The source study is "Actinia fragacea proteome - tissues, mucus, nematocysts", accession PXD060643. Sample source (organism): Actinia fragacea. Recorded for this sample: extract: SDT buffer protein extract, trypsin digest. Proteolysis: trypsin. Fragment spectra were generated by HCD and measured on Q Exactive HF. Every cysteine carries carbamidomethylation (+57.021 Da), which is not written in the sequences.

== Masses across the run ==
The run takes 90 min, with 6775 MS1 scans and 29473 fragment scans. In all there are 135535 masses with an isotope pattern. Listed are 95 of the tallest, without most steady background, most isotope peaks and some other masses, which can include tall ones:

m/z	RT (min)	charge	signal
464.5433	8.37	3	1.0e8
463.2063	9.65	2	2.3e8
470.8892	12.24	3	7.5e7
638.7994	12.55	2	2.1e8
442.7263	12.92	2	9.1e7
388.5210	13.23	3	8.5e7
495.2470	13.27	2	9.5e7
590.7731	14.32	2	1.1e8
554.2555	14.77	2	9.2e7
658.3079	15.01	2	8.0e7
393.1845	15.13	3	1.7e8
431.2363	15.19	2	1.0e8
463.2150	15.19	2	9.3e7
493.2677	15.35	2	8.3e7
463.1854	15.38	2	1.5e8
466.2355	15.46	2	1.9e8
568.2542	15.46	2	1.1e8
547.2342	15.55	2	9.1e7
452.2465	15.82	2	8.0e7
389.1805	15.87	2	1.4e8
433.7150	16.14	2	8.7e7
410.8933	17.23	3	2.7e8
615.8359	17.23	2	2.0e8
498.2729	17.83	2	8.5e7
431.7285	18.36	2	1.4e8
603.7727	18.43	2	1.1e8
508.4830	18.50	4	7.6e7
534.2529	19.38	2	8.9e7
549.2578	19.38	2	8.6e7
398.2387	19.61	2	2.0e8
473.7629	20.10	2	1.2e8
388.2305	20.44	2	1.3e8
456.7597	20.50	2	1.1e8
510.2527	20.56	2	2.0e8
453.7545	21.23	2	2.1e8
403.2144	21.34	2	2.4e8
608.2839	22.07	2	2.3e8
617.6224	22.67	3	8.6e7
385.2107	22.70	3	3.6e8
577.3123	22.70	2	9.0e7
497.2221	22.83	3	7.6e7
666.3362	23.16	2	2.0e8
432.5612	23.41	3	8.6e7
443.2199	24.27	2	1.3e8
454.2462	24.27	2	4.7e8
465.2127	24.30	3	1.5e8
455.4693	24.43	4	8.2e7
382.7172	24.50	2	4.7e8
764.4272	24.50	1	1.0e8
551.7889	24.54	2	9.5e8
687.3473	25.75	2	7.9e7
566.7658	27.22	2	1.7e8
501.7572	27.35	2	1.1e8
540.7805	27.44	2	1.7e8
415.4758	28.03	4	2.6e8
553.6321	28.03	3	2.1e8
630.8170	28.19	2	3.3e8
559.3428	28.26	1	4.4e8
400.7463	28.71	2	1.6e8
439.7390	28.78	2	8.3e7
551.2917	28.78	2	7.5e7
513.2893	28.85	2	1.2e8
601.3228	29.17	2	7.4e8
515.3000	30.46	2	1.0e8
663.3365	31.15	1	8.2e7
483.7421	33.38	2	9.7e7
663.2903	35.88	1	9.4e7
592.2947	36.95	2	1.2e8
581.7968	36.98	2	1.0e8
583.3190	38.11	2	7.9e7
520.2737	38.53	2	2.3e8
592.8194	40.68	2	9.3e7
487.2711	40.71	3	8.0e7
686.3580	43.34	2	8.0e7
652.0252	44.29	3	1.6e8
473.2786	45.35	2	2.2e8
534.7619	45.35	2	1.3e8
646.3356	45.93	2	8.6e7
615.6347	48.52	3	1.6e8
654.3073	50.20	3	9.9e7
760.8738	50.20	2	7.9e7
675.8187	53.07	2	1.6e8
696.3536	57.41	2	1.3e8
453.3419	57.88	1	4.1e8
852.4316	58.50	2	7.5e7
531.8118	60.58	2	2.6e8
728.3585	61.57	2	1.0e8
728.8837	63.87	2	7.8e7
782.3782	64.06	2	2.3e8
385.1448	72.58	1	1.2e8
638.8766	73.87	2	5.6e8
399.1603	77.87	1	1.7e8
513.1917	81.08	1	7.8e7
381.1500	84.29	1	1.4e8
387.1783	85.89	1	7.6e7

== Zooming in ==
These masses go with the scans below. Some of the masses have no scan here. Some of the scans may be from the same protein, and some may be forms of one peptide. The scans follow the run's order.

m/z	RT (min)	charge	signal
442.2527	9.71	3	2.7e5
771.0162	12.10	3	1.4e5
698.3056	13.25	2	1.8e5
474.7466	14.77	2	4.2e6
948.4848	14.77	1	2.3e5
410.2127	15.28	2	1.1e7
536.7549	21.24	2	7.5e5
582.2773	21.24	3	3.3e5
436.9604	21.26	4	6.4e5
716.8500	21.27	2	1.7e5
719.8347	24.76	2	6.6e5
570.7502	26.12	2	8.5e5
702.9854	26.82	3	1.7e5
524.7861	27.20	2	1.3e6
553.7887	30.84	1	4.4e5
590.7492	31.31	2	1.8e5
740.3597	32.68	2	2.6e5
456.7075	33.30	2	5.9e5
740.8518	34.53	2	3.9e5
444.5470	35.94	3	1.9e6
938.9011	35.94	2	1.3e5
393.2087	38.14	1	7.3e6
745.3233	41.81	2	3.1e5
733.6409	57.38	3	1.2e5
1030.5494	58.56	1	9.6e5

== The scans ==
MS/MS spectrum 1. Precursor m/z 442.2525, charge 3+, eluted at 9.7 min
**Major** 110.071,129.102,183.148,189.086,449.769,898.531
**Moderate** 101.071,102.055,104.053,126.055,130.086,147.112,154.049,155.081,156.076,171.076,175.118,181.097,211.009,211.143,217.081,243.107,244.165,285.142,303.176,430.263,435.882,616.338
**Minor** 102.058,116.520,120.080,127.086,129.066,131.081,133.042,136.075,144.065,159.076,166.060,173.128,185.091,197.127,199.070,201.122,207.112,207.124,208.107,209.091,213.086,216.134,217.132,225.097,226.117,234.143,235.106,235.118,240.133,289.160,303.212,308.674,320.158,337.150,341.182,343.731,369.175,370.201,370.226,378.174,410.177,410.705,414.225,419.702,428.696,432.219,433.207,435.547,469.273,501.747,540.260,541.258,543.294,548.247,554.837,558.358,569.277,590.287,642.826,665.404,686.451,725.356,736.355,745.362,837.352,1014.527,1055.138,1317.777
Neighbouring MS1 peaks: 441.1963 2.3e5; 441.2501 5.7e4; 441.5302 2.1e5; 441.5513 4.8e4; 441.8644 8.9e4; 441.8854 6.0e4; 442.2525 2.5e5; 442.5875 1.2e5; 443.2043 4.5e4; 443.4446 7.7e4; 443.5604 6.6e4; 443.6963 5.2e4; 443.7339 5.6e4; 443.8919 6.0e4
Annotation:
102.055  Imm-E
129.102  y1-H2O
130.086  y1-NH3
147.112  y1
189.086  a2
199.070  b2-H2O
207.124  y4-NH3++
216.134  y2-H2O
217.081  b2
234.143  y2
341.182  internal PDK
343.731  y6++
370.226  y10+++
430.263  y4
449.769  y8++
469.273  internal PDKK
554.837  y10++
558.358  y5
686.451  y6
898.531  y8
Best match: SEPIPDKKPVSK
Estimated probability: 0.99
Also possible: none
From: Trichohyalin-like isoform X1 (LOC116302387, A0A6P8IMB6, Actinia tenebrosa)

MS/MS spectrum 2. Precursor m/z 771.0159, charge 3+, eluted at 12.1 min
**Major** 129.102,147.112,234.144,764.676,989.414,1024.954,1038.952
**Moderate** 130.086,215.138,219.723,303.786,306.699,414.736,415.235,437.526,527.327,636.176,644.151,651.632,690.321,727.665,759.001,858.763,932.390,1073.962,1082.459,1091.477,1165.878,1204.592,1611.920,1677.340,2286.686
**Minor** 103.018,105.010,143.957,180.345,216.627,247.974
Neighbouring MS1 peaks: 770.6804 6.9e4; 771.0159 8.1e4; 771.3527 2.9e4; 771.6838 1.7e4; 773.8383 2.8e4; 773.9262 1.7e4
Annotation:
129.102  y1-H2O
130.086  y1-NH3
147.112  y1
215.138  a2
234.144  y2
414.736  y7++
415.235  y7++ isotope
651.632  y18+++
727.665  y20+++
764.676  prec-H2O+++
932.390  b8
989.414  b18++
1038.952  b19++
1073.962  b20-NH3++
1082.459  b20++
1204.592  y11
Best match: EIDRDDTSSSSSSDRPQNVSK as its M+1 isotope
Estimated probability: 0.90
Also possible: none
From: Trichohyalin-like isoform X1 (LOC116302387, A0A6P8IMB6, Actinia tenebrosa)

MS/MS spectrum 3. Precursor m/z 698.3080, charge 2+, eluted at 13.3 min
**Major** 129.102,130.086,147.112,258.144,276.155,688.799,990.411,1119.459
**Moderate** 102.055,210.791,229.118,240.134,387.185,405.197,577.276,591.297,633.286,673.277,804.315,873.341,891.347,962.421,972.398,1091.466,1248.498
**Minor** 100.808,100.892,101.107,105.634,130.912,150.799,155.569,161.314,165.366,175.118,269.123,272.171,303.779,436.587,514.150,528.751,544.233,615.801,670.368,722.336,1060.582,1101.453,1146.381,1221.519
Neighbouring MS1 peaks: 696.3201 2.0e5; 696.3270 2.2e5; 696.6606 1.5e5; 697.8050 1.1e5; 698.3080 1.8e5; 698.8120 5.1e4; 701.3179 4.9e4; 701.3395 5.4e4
Annotation:
101.107  Imm-K
102.055  a1
129.102  y1-H2O
130.086  y1-NH3
147.112  y1
229.118  internal VE
258.144  y2-H2O
269.123  b2-NH3
276.155  y2
387.185  y3-H2O
405.197  y3
544.233  b4
591.297  y5
633.286  y10++
673.277  b5
688.799  prec-H2O++
722.336  y6
804.315  b6
873.341  b7-H2O
891.347  b7
962.421  a8
972.398  b8-H2O
990.411  b8
1091.466  a9
1101.453  b9-H2O
1119.459  b9
1248.498  b10
Best match: EREEEMSVEEK as its M+1 isotope
Estimated probability: 0.99
Also possible: none
From: Trichohyalin-like isoform X1 (LOC116302387, A0A6P8IMB6, Actinia tenebrosa)

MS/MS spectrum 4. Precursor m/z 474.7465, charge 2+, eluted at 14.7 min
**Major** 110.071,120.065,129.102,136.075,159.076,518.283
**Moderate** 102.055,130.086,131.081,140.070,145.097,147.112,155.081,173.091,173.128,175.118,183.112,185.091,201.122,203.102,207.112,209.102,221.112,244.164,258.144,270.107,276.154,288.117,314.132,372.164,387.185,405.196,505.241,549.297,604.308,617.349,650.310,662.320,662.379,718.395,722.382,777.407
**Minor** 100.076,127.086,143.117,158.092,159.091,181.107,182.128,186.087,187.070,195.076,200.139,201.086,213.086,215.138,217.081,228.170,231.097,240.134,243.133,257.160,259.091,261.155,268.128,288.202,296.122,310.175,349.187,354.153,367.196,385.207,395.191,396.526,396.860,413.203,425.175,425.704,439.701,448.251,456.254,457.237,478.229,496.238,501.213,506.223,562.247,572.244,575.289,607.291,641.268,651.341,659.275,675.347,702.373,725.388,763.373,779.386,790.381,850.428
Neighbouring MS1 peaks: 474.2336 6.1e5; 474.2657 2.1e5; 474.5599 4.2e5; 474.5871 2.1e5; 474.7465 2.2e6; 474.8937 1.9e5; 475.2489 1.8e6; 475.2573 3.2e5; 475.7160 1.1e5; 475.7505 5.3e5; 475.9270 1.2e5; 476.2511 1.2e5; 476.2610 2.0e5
Annotation:
102.055  a1
129.102  y1-H2O
130.086  y1-NH3
147.112  y1
203.102  a2
213.086  b2-H2O
231.097  b2
258.144  y2-H2O
276.154  y2
314.132  b3-H2O
387.185  y3-H2O
405.196  y3
413.203  b4-H2O
518.283  y4
617.349  y5
718.395  y6
Best match: ETTVIEEK
Estimated probability: 0.95
Also possible: none
From: Trichohyalin-like isoform X1 (LOC116302387, A0A6P8IMB6, Actinia tenebrosa)

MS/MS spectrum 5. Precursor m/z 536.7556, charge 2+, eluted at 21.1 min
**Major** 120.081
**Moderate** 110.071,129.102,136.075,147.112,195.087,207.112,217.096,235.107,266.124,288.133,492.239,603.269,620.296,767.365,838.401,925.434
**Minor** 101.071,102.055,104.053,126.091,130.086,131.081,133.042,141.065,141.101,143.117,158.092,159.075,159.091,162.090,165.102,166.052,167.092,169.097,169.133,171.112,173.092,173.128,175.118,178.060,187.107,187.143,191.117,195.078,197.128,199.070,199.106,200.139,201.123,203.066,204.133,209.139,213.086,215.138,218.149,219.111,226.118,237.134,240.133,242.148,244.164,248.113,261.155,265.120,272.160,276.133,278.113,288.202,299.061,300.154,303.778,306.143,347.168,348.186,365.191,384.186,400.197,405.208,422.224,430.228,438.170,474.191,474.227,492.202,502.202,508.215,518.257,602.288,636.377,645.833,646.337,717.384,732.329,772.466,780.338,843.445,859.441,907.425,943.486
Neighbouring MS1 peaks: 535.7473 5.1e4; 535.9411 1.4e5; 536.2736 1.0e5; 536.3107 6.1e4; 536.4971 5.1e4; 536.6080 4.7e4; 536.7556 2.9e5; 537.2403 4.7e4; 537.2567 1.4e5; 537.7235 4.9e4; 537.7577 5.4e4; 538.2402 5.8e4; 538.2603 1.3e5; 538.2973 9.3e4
Annotation:
101.071  Imm-Q
120.081  Imm-F
129.102  y1-H2O
130.086  y1-NH3
131.081  internal SA-CO
141.065  internal SA-H2O
147.112  y1
159.075  internal SA
187.107  y2-NH3
191.117  internal AF-CO
204.133  y2
207.112  a2
217.096  b2-H2O
219.111  internal AF
235.107  b2
261.155  y3
276.133  internal FQ
288.133  b3-H2O
306.143  b3
347.168  internal AFQ
348.186  y4
384.186  y8++
405.208  y5
474.227  y6-H2O
492.239  y6
602.288  y7-H2O
603.269  y7-NH3
620.296  y7
767.365  y8
838.401  y9
907.425  y10-H2O
925.434  y10
Best match: FSAFQSGSGGK
Estimated probability: 0.99
Also possible: none
From: Trichohyalin-like isoform X1 (LOC116302387, A0A6P8IMB6, Actinia tenebrosa)

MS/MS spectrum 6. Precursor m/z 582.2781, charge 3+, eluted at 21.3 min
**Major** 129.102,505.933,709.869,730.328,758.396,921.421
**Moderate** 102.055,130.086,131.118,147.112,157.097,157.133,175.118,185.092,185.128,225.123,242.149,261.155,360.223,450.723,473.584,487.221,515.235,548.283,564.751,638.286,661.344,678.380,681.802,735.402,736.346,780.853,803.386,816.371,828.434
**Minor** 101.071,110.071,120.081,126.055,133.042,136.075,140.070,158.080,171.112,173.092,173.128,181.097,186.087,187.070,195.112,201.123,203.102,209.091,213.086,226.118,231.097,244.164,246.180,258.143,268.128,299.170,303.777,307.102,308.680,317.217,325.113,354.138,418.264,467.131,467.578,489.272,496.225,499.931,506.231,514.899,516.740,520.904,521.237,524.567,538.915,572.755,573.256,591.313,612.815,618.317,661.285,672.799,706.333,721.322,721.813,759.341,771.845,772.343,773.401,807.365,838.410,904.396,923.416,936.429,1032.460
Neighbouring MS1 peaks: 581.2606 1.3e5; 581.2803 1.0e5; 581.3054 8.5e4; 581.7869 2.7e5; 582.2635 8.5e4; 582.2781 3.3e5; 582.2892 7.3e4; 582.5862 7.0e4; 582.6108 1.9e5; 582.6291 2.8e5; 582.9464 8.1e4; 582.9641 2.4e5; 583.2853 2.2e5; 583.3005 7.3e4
Annotation:
102.055  Imm-E
110.071  Imm-H
120.081  Imm-F
157.133  a2
175.118  y1
185.128  b2
487.221  y8-H2O++
496.225  y8++
520.904  y13+++
521.237  y13+++ isotope
564.751  y9++
638.286  y10++
672.799  y11-H2O++
681.802  y11++
721.322  y12-H2O++
721.813  y12-NH3++
730.328  y12++
771.845  y13-H2O++
772.343  y13-NH3++
780.853  y13++
807.365  y14-H2O++
816.371  y14++
Best match: IATPSFHASEEDRER
Estimated probability: 0.99
Also possible: none
From: Trichohyalin-like isoform X1 (LOC116302387, A0A6P8IMB6, Actinia tenebrosa)

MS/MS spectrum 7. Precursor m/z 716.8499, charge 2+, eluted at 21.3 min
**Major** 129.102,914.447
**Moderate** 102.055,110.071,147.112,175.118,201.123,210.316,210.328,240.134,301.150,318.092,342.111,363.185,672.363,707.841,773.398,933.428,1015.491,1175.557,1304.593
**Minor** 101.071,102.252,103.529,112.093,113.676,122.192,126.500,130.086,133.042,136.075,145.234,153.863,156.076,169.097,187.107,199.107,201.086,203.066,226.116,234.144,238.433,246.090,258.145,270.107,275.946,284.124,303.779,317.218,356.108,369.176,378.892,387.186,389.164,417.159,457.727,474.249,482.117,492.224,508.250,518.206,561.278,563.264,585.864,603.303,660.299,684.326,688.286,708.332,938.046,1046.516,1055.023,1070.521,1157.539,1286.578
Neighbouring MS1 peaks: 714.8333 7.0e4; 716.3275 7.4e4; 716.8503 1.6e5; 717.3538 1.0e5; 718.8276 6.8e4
Annotation:
102.055  Imm-E
129.102  y1-H2O
130.086  y1-NH3
133.042  Imm-C(cam)
147.112  y1
240.134  b2-H2O
258.145  b2
363.185  y3
369.176  b3-H2O
387.186  b3
417.159  internal AESE
492.224  y4
563.264  y5
660.299  b5
707.841  prec-H2O++
708.332  prec-NH3++
773.398  y7
933.428  y8
1046.516  y9
1070.521  b9
1157.539  b10
1175.557  y10
1286.578  b11
1304.593  y11
Best match: KEEICPLAESEK
Estimated probability: 0.99
Also possible: none
From: Uncharacterized protein DDB_G0290587-like (LOC116289147, A0A6P8H9N7, Actinia tenebrosa)

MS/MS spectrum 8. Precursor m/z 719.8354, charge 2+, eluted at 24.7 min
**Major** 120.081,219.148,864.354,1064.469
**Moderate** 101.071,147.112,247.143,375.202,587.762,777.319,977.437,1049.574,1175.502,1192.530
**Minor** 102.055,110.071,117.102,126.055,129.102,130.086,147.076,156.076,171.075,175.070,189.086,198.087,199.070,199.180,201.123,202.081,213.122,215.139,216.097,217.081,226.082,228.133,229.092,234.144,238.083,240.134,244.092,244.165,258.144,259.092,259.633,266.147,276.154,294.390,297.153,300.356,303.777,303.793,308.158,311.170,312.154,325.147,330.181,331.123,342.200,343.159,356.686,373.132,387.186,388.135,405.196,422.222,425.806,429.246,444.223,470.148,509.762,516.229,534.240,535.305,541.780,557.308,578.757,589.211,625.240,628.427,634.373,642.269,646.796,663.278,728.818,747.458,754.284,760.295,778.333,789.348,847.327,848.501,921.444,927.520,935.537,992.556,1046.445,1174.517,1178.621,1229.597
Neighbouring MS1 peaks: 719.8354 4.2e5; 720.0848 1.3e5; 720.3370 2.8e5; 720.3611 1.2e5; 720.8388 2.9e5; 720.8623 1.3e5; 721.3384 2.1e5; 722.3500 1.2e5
Annotation:
101.071  Imm-Q
102.055  Imm-E
120.081  Imm-F
129.102  y1-H2O
130.086  y1-NH3
147.112  y1
198.087  internal QS-H2O
201.123  internal SL
202.081  internal SN
216.097  internal QS
219.148  a2
226.082  internal NE-H2O
228.133  internal VQ
244.092  internal NE
247.143  b2
258.144  y2-H2O
259.092  internal EE
276.154  y2
331.123  internal SNE
373.132  internal NEE
375.202  b3
387.186  y3-H2O
388.135  internal EEE
405.196  y3
444.223  b4-H2O
516.229  y4-H2O
534.240  y4
557.308  b5-H2O
587.762  y10-H2O++
663.278  y5
760.295  y6-NH3
777.319  y6
847.327  y7-NH3
864.354  y7
977.437  y8
1064.469  y9
1174.517  y10-H2O
1175.502  y10-NH3
1192.530  y10
Best match: FVQSLSNEEEEK
Estimated probability: 0.99
Also possible: none
From: Trichohyalin-like isoform X1 (LOC116302387, A0A6P8IMB6, Actinia tenebrosa)
Looks chimeric with: SSSEGGSTIVISTSK (2+), giving b2 175.070, y2 234.144, y4 422.222, y5 535.305, y6 634.373, y7 747.458, y8 848.501, y9 935.537, y10 992.556, y11 1049.574, y12 1178.621

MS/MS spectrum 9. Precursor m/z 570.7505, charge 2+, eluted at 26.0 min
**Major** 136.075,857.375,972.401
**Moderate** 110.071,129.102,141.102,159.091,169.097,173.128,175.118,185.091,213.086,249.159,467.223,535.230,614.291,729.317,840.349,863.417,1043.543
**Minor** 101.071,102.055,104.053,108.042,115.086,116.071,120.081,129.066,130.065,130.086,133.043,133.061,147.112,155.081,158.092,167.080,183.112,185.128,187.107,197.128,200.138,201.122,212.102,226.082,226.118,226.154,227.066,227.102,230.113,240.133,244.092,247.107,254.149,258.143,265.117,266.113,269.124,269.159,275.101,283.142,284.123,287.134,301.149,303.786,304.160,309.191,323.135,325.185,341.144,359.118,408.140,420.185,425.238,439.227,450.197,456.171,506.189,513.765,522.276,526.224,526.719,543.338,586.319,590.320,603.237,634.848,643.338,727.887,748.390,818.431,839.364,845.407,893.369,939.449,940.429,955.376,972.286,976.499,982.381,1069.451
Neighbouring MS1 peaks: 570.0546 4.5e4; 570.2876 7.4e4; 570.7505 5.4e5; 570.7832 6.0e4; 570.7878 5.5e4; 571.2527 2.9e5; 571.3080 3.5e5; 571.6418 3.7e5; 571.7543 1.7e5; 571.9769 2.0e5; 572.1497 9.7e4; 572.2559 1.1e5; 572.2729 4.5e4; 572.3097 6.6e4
Annotation:
101.071  Imm-Q
102.055  Imm-E
120.081  Imm-F
136.075  Imm-Y
141.102  a2
158.092  y1-NH3
169.097  b2
175.118  y1
185.091  internal PD-CO
213.086  internal PD
244.092  internal DQ
266.113  b3-H2O
284.123  b3
287.134  y2-NH3
304.160  y2
341.144  internal PDQ
359.118  internal DQD
420.185  y6-H2O++
450.197  y3-NH3
456.171  internal PDQD
467.223  y3
506.189  internal DQDF
526.224  y8-H2O++
526.719  y8-NH3++
535.230  y8++
603.237  internal PDQDF
614.291  y4
729.317  y5
839.364  y6-H2O
840.349  y6-NH3
857.375  y6
955.376  y7-NH3
972.401  y7
1069.451  y8
Best match: APDQDFYER
Estimated probability: 0.99
Also possible: none
From: Trichohyalin-like isoform X1 (LOC116302387, A0A6P8IMB6, Actinia tenebrosa)

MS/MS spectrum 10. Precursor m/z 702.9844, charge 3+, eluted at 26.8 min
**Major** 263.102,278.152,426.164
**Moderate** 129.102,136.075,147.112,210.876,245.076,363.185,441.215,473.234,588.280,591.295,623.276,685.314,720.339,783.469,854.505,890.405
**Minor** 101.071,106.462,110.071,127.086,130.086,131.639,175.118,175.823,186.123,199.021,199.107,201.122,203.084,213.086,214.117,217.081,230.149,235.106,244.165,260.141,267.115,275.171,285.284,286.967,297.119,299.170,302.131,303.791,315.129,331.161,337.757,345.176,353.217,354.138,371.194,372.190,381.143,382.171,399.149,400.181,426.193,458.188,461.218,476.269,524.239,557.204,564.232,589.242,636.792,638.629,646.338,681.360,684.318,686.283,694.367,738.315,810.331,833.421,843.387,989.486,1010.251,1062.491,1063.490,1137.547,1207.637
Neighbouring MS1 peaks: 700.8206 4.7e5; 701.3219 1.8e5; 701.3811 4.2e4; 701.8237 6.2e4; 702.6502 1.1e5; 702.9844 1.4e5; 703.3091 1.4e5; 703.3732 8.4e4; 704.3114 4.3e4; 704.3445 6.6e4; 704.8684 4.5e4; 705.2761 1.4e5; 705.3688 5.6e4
Annotation:
129.102  y1-H2O
130.086  y1-NH3
147.112  y1
230.149  b2
345.176  b3
363.185  y3
372.190  internal KDGA
458.188  internal PDTGS
473.234  b5
476.269  y4
591.295  y5
623.276  y11-H2O++
685.314  b7
720.339  y6
833.421  y7
843.387  b9
1062.491  y9
1063.490  y9 isotope
Best match: TKDGAPDTGSNDNIEDLSEK as its M+1 isotope
Estimated probability: 0.90
Also possible: TKDGAPDTGSN[+0.9840]DNIEDLSEK (0.05)
A deamidated peptide is hard to tell from a heavier isotope of the unmodified one.
From: Trichohyalin-like isoform X1 (LOC116302387, A0A6P8IMB6, Actinia tenebrosa)

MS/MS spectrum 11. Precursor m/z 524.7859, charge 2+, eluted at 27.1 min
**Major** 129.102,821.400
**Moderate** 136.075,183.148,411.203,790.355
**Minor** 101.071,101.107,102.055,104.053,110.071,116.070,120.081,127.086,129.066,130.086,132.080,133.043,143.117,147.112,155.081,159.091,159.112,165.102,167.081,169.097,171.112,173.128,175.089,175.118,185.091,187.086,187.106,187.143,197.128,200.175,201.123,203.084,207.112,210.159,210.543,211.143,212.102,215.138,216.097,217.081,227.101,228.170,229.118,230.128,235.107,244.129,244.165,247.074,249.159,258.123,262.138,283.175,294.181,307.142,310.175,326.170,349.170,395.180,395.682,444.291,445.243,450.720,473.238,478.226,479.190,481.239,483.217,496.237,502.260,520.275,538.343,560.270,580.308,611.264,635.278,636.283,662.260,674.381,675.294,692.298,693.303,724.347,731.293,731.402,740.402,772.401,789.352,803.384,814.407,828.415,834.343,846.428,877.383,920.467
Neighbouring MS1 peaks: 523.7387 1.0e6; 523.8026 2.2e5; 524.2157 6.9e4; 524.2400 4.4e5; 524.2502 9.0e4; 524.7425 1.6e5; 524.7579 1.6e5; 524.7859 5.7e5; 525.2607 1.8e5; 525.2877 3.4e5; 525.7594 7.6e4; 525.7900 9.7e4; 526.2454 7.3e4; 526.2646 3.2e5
Annotation:
101.107  a1
120.081  Imm-F
129.102  y1-H2O
130.086  y1-NH3
147.112  y1
200.175  a2
210.159  b2-H2O
211.143  b2-NH3
228.170  b2
244.129  y2-H2O
262.138  y2
326.170  internal PLD
349.170  y3
411.203  y7++
473.238  internal PLDF
478.226  y4-H2O
496.237  y4
560.270  internal PLDFS
611.264  y5
675.294  internal PLDFSD
724.347  y6
803.384  y7-H2O
821.400  y7
920.467  y8
Best match: KVPLDFSDK
Estimated probability: 0.99
Also possible: none
From: Trichohyalin-like isoform X1 (LOC116302387, A0A6P8IMB6, Actinia tenebrosa)
Looks chimeric with: AWPGGVGDCK (2+), giving b2 258.123, y2 307.142, y4 479.190, y6 635.278, y7 692.298, y8 789.352

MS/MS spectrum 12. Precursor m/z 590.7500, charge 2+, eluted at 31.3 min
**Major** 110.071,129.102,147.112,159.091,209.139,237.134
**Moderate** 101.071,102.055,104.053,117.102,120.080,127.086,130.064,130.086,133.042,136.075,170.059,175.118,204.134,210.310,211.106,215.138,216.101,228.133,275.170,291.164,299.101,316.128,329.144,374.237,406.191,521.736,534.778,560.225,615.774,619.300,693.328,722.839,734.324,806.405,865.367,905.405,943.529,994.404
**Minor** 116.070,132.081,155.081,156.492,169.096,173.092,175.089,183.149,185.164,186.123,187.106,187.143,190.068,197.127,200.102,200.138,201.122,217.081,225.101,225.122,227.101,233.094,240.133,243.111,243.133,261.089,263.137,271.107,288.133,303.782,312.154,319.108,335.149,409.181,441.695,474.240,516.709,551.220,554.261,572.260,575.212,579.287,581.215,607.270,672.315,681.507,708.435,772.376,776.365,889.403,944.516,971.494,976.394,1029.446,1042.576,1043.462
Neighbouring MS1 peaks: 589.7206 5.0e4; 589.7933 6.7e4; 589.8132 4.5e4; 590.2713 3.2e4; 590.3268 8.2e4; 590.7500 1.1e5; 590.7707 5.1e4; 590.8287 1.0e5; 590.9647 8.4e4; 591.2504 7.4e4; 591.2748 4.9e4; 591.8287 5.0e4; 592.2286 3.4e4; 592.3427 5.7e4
Annotation:
102.055  Imm-E
104.053  Imm-M
129.102  y1-H2O
130.086  y1-NH3
147.112  y1
159.091  Imm-W
186.123  y2-H2O
187.106  y2-NH3
204.134  y2
288.133  a2
291.164  y3
316.128  b2
329.144  internal DNV
406.191  y4
619.300  y6
734.324  y7
865.367  y8
976.394  y9-H2O
994.404  y9
Best match: WEMDNVDSGK
Estimated probability: 0.99
Also possible: none
From: Trichohyalin-like isoform X1 (LOC116302387, A0A6P8IMB6, Actinia tenebrosa)
Looks chimeric with: HVGDLGNIVAGK (2+), giving b2 237.134, y3 275.170, y4 374.237, b4 409.181, b6 579.287, b7 693.328, b8 806.405, y11 1042.576

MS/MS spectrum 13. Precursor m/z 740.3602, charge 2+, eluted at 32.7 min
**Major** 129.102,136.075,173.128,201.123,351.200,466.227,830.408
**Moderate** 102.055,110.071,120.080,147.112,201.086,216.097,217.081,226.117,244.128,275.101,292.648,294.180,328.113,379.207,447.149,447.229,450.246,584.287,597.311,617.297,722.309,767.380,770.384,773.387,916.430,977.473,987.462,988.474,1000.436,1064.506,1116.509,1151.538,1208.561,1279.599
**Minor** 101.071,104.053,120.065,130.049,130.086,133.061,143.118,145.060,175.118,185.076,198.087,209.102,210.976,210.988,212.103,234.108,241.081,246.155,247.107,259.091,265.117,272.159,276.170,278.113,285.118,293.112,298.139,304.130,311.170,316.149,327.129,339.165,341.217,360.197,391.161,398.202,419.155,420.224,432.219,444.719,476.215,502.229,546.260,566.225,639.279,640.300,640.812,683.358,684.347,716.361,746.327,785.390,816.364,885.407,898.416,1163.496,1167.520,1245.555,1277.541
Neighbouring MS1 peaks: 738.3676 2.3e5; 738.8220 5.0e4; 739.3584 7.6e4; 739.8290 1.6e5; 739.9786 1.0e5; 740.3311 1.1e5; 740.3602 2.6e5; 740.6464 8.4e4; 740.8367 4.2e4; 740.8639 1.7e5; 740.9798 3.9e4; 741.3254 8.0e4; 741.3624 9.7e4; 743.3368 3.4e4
Annotation:
102.055  Imm-E
120.080  Imm-F
173.128  a2
175.118  y1
198.087  internal AGS-H2O
201.123  b2
216.097  internal AGS
246.155  y2
272.159  b3
311.170  b4-H2O
398.202  b5-H2O
432.219  y4
546.260  y5
617.297  y6
640.300  y14++
716.361  y7
773.387  y8
830.408  y9
977.473  y10
1064.506  y11
1151.538  y12
1208.561  y13
1279.599  y14
Best match: SIAGSSFGGVANGEAR
Estimated probability: 0.99
Also possible: none
From: Trichohyalin-like isoform X1 (LOC116302387, A0A6P8IMB6, Actinia tenebrosa)

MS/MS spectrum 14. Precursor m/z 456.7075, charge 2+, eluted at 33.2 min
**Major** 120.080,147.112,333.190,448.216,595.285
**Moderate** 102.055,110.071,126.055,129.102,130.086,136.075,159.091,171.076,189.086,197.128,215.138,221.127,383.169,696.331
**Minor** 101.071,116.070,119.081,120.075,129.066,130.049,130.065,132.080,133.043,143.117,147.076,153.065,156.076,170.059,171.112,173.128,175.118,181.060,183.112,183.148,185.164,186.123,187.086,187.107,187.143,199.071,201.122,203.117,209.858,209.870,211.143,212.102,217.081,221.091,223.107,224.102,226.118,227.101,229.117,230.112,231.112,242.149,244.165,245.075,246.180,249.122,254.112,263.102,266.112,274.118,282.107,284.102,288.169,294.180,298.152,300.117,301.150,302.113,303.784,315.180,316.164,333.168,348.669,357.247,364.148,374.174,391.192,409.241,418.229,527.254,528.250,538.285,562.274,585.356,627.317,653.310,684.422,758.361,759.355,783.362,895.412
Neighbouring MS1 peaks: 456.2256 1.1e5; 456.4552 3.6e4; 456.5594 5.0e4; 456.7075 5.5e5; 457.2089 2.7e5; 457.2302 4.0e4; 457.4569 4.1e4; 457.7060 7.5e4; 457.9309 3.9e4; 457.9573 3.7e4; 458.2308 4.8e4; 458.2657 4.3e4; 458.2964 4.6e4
Annotation:
102.055  a1
120.080  Imm-F
129.102  y1-H2O
130.086  y1-NH3
147.112  y1
159.091  Imm-W
189.086  a2
199.071  b2-H2O
217.081  b2
221.127  internal TF-CO
231.112  internal TF-H2O
249.122  internal TF
263.102  internal FD
274.118  internal DW-CO
300.117  b3-H2O
302.113  internal DW
315.180  y2-H2O
316.164  y2-NH3
333.190  y2
348.669  y5++
364.148  internal TFD
448.216  y3
595.285  y4
696.331  y5
783.362  y6
Best match: ESTFDWK
Estimated probability: 0.99
Also possible: none
From: Trichohyalin-like isoform X1 (LOC116302387, A0A6P8IMB6, Actinia tenebrosa)

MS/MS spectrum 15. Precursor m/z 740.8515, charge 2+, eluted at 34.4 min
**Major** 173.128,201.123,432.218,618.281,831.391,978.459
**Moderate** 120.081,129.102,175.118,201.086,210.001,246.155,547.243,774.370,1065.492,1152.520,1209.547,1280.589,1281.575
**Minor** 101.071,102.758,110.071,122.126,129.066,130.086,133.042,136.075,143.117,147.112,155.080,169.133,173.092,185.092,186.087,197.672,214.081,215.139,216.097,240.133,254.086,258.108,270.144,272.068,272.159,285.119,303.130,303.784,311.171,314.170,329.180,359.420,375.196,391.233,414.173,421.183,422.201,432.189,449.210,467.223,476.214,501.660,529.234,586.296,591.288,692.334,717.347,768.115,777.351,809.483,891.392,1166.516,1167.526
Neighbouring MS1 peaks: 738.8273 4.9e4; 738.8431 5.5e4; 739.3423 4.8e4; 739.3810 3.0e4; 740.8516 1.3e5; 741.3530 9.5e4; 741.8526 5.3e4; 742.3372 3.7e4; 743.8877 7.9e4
Against scan 13, this peptide measures about 0.98 Da heavier. Shared peaks include scan 13's b2, b3, y1, y2 and y4. Moved by the same mass: scan 13's y5 to 547.243, y6 to 618.281, y7 to 717.347, y8 to 774.370, y9 to 831.391.
Annotation:
101.071  internal AG-CO
120.081  Imm-F
129.066  internal AG
173.092  internal EA-CO
173.128  a2
175.118  y1
201.086  internal EA
201.123  b2
216.097  internal AGS
246.155  y2
258.108  internal GEA
272.159  b3
303.130  internal AGSS
311.171  b4-H2O
329.180  b4
375.196  y3
432.218  y4
529.234  y5-H2O
547.243  y5
618.281  y6
717.347  y7
774.370  y8
831.391  y9
978.459  y10
1065.492  y11
1152.520  y12
1209.547  y13
1280.589  y14
Best match: SIAGSSFGGVAN[+0.9840]GEAR
Estimated probability: 0.99
Also possible: none
From: Trichohyalin-like isoform X1 (LOC116302387, A0A6P8IMB6, Actinia tenebrosa)

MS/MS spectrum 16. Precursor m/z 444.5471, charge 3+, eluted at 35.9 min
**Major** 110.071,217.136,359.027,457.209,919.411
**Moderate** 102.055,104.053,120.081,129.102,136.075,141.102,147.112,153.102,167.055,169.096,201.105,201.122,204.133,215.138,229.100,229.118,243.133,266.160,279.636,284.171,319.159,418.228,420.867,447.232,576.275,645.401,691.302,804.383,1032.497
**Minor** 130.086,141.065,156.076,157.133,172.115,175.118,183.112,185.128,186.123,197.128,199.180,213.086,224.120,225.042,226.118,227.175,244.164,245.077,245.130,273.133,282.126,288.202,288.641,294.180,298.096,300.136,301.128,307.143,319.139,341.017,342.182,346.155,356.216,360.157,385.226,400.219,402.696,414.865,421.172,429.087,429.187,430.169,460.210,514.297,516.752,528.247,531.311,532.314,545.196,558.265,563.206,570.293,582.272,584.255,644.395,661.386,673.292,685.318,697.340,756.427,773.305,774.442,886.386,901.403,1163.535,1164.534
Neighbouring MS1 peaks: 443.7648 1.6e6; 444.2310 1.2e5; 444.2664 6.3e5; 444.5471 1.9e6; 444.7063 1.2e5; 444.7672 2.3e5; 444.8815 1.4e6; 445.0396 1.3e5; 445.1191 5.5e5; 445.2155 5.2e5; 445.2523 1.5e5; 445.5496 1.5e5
Annotation:
102.055  Imm-E
104.053  Imm-M
110.071  Imm-H
129.102  y1-H2O
130.086  y1-NH3
136.075  Imm-Y
141.102  a2
147.112  y1
169.096  b2
224.120  y3++
266.160  y2-H2O
279.636  y4-H2O++
282.126  b3-H2O
284.171  y2
288.641  y4++
300.136  b3
342.182  internal PMI
346.155  y5++
360.157  internal MID
402.696  y6++
420.867  y10+++
430.169  internal EYH
447.232  y3
457.209  internal PMID
460.210  y7++
516.752  y8++
528.247  b5
545.196  internal DEYH
558.265  y4-H2O
570.293  internal PMIDI
576.275  y4
582.272  y9++
584.255  b10-H2O++
673.292  y5-H2O
685.318  internal PMIDID
691.302  y5
804.383  y6
901.403  y7-H2O
919.411  y7
1032.497  y8
1163.535  y9
1164.534  y9 isotope
Best match: APMIDIDEYHK
Estimated probability: 0.99
Also possible: none
From: Trichohyalin-like isoform X1 (LOC116302387, A0A6P8IMB6, Actinia tenebrosa)

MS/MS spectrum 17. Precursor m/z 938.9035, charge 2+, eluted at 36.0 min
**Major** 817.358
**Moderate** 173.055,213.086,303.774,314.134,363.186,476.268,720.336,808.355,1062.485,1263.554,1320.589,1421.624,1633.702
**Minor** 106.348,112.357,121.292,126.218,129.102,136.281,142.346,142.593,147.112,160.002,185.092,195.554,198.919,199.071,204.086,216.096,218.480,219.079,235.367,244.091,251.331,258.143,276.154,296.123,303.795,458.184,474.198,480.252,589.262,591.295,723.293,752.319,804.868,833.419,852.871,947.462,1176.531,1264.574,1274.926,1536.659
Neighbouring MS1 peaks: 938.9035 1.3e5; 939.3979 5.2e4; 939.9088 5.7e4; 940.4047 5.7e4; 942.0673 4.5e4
Annotation:
129.102  y1-H2O
147.112  y1
173.055  b2
185.092  internal PD-CO
213.086  internal PD
216.096  a3
244.091  b3
258.143  y2-H2O
276.154  y2
296.123  internal PDT-H2O
314.134  internal PDT
363.186  y3
458.184  internal PDTGS
476.268  y4
591.295  y5
720.336  y6
808.355  y15-H2O++
817.358  y15++
833.419  y7
852.871  y16++
947.462  y8
1062.485  y9
1176.531  y10
1263.554  y11
1320.589  y12
1421.624  y13
1536.659  y14
1633.702  y15
Best match: DGAPDTGSNDNIEDLSEK
Estimated probability: 0.99
Also possible: none
From: Trichohyalin-like isoform X1 (LOC116302387, A0A6P8IMB6, Actinia tenebrosa)

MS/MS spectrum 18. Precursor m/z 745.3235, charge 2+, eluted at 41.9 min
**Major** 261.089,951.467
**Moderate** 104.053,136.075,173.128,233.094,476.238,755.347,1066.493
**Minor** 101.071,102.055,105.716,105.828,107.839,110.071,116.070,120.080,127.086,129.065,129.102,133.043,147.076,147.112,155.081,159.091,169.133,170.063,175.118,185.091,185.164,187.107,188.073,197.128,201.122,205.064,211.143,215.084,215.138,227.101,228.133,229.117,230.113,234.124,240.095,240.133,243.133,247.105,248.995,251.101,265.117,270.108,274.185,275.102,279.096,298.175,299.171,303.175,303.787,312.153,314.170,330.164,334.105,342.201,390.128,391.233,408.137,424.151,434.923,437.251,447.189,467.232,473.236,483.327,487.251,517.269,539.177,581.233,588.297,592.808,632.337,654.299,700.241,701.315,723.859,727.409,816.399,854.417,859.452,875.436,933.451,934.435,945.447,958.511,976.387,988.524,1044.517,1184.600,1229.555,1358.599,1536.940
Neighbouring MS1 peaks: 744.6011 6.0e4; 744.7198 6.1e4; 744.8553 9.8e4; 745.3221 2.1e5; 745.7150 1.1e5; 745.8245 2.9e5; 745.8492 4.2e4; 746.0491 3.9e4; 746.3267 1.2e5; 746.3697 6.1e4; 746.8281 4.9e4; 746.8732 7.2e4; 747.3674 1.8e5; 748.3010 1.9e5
Annotation:
102.055  Imm-E
104.053  Imm-M
133.043  Imm-C(cam)
136.075  Imm-Y
169.133  internal PV-CO
173.128  internal VT-CO
175.118  y1
197.128  internal PV
201.122  internal VT
233.094  a2
251.101  internal YD-CO
261.089  b2
274.185  y2
279.096  internal YD
298.175  internal PVT
312.153  internal DPV
390.128  internal EYD-H2O
408.137  internal EYD
424.151  b3
437.251  y3
467.232  y8-H2O++
476.238  y8++
539.177  b4
654.299  y5
755.347  y6
854.417  y7
933.451  y8-H2O
934.435  y8-NH3
951.467  y8
1066.493  y9
1229.555  y10
1358.599  y11
Best match: MEYDPVTGCYVR
Estimated probability: 0.99
Also possible: none
From: Trichohyalin-like isoform X1 (LOC116302387, A0A6P8IMB6, Actinia tenebrosa)

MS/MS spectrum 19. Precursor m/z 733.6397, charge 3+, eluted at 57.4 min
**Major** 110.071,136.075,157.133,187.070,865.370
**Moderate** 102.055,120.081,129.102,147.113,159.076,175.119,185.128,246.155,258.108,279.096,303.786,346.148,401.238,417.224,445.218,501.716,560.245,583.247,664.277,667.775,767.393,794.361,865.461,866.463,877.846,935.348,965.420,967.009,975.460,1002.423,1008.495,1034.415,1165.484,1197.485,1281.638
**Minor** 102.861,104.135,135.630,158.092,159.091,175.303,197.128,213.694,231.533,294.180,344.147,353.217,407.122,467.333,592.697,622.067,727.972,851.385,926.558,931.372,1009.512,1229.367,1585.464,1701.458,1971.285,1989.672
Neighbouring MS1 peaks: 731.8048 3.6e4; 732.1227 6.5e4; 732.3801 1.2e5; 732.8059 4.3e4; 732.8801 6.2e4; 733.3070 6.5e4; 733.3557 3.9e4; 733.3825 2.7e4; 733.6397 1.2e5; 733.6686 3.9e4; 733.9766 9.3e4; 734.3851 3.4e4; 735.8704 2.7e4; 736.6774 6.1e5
Annotation:
102.055  Imm-E
110.071  Imm-H
136.075  Imm-Y
158.092  y1-NH3
175.119  y1
246.155  y2
346.148  b3
417.224  a4
445.218  b4
501.716  y8++
560.245  b5
583.247  y9++
664.277  y16+++
667.775  b11++
727.972  prec-NH3+++
865.370  y7
877.846  y14++
935.348  b8
1002.423  y8
1034.415  b9
1165.484  y9
1197.485  b10
Best match: [-17.0265]-QPHVDMDEVYHMTEEEAR
Estimated probability: 0.99
Also possible: none
From: Trichohyalin-like isoform X1 (LOC116302387, A0A6P8IMB6, Actinia tenebrosa)

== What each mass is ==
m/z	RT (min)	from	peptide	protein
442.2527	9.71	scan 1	SEPIPDKKPVSK	Trichohyalin-like isoform X1 (A0A6P8IMB6)
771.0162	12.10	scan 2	EIDRDDTSSSSSSDRPQNVSK as its M+1 isotope	Trichohyalin-like isoform X1 (A0A6P8IMB6)
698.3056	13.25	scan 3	EREEEMSVEEK as its M+1 isotope	Trichohyalin-like isoform X1 (A0A6P8IMB6)
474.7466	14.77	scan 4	ETTVIEEK	Trichohyalin-like isoform X1 (A0A6P8IMB6)
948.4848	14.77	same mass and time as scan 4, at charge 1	ETTVIEEK	Trichohyalin-like isoform X1 (A0A6P8IMB6)
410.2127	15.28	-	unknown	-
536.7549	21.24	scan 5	FSAFQSGSGGK	Trichohyalin-like isoform X1 (A0A6P8IMB6)
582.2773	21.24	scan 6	IATPSFHASEEDRER	Trichohyalin-like isoform X1 (A0A6P8IMB6)
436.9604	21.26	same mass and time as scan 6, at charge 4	IATPSFHASEEDRER	Trichohyalin-like isoform X1 (A0A6P8IMB6)
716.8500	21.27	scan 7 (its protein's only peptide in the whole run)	KEEICPLAESEK	Uncharacterized protein DDB_G0290587-like (A0A6P8H9N7) (rests on one peptide)
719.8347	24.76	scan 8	FVQSLSNEEEEK	Trichohyalin-like isoform X1 (A0A6P8IMB6)
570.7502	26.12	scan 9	APDQDFYER	Trichohyalin-like isoform X1 (A0A6P8IMB6)
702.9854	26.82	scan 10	TKDGAPDTGSNDNIEDLSEK as its M+1 isotope	Trichohyalin-like isoform X1 (A0A6P8IMB6)
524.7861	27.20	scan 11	KVPLDFSDK	Trichohyalin-like isoform X1 (A0A6P8IMB6)
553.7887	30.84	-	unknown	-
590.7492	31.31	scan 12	WEMDNVDSGK	Trichohyalin-like isoform X1 (A0A6P8IMB6)
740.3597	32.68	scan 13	SIAGSSFGGVANGEAR	Trichohyalin-like isoform X1 (A0A6P8IMB6)
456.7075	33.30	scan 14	ESTFDWK	Trichohyalin-like isoform X1 (A0A6P8IMB6)
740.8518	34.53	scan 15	SIAGSSFGGVAN[+0.9840]GEAR	Trichohyalin-like isoform X1 (A0A6P8IMB6)
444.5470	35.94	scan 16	APMIDIDEYHK	Trichohyalin-like isoform X1 (A0A6P8IMB6)
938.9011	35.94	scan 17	DGAPDTGSNDNIEDLSEK	Trichohyalin-like isoform X1 (A0A6P8IMB6)
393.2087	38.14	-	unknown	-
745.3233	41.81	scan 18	MEYDPVTGCYVR	Trichohyalin-like isoform X1 (A0A6P8IMB6)
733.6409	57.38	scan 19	[-17.0265]-QPHVDMDEVYHMTEEEAR	Trichohyalin-like isoform X1 (A0A6P8IMB6)
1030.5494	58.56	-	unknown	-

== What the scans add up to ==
- Scans 1, 2, 3, 4, 5, 6, 8, 9, 10, 11, 12, 13, 14, 15, 16, 17, 18 and 19: 17 peptides of Trichohyalin-like isoform X1 (LOC116302387, A0A6P8IMB6, Actinia tenebrosa). These scans cover residues 276-296, 616-622, 768-777, 906-925, 992-1002, 1112-1129, 1216-1230, 1298-1309, 1789-1809, 2045-2053, 2082-2093, 2170-2180, 2538-2545, 2585-2595 and 2620-2635 of its 2645 residues.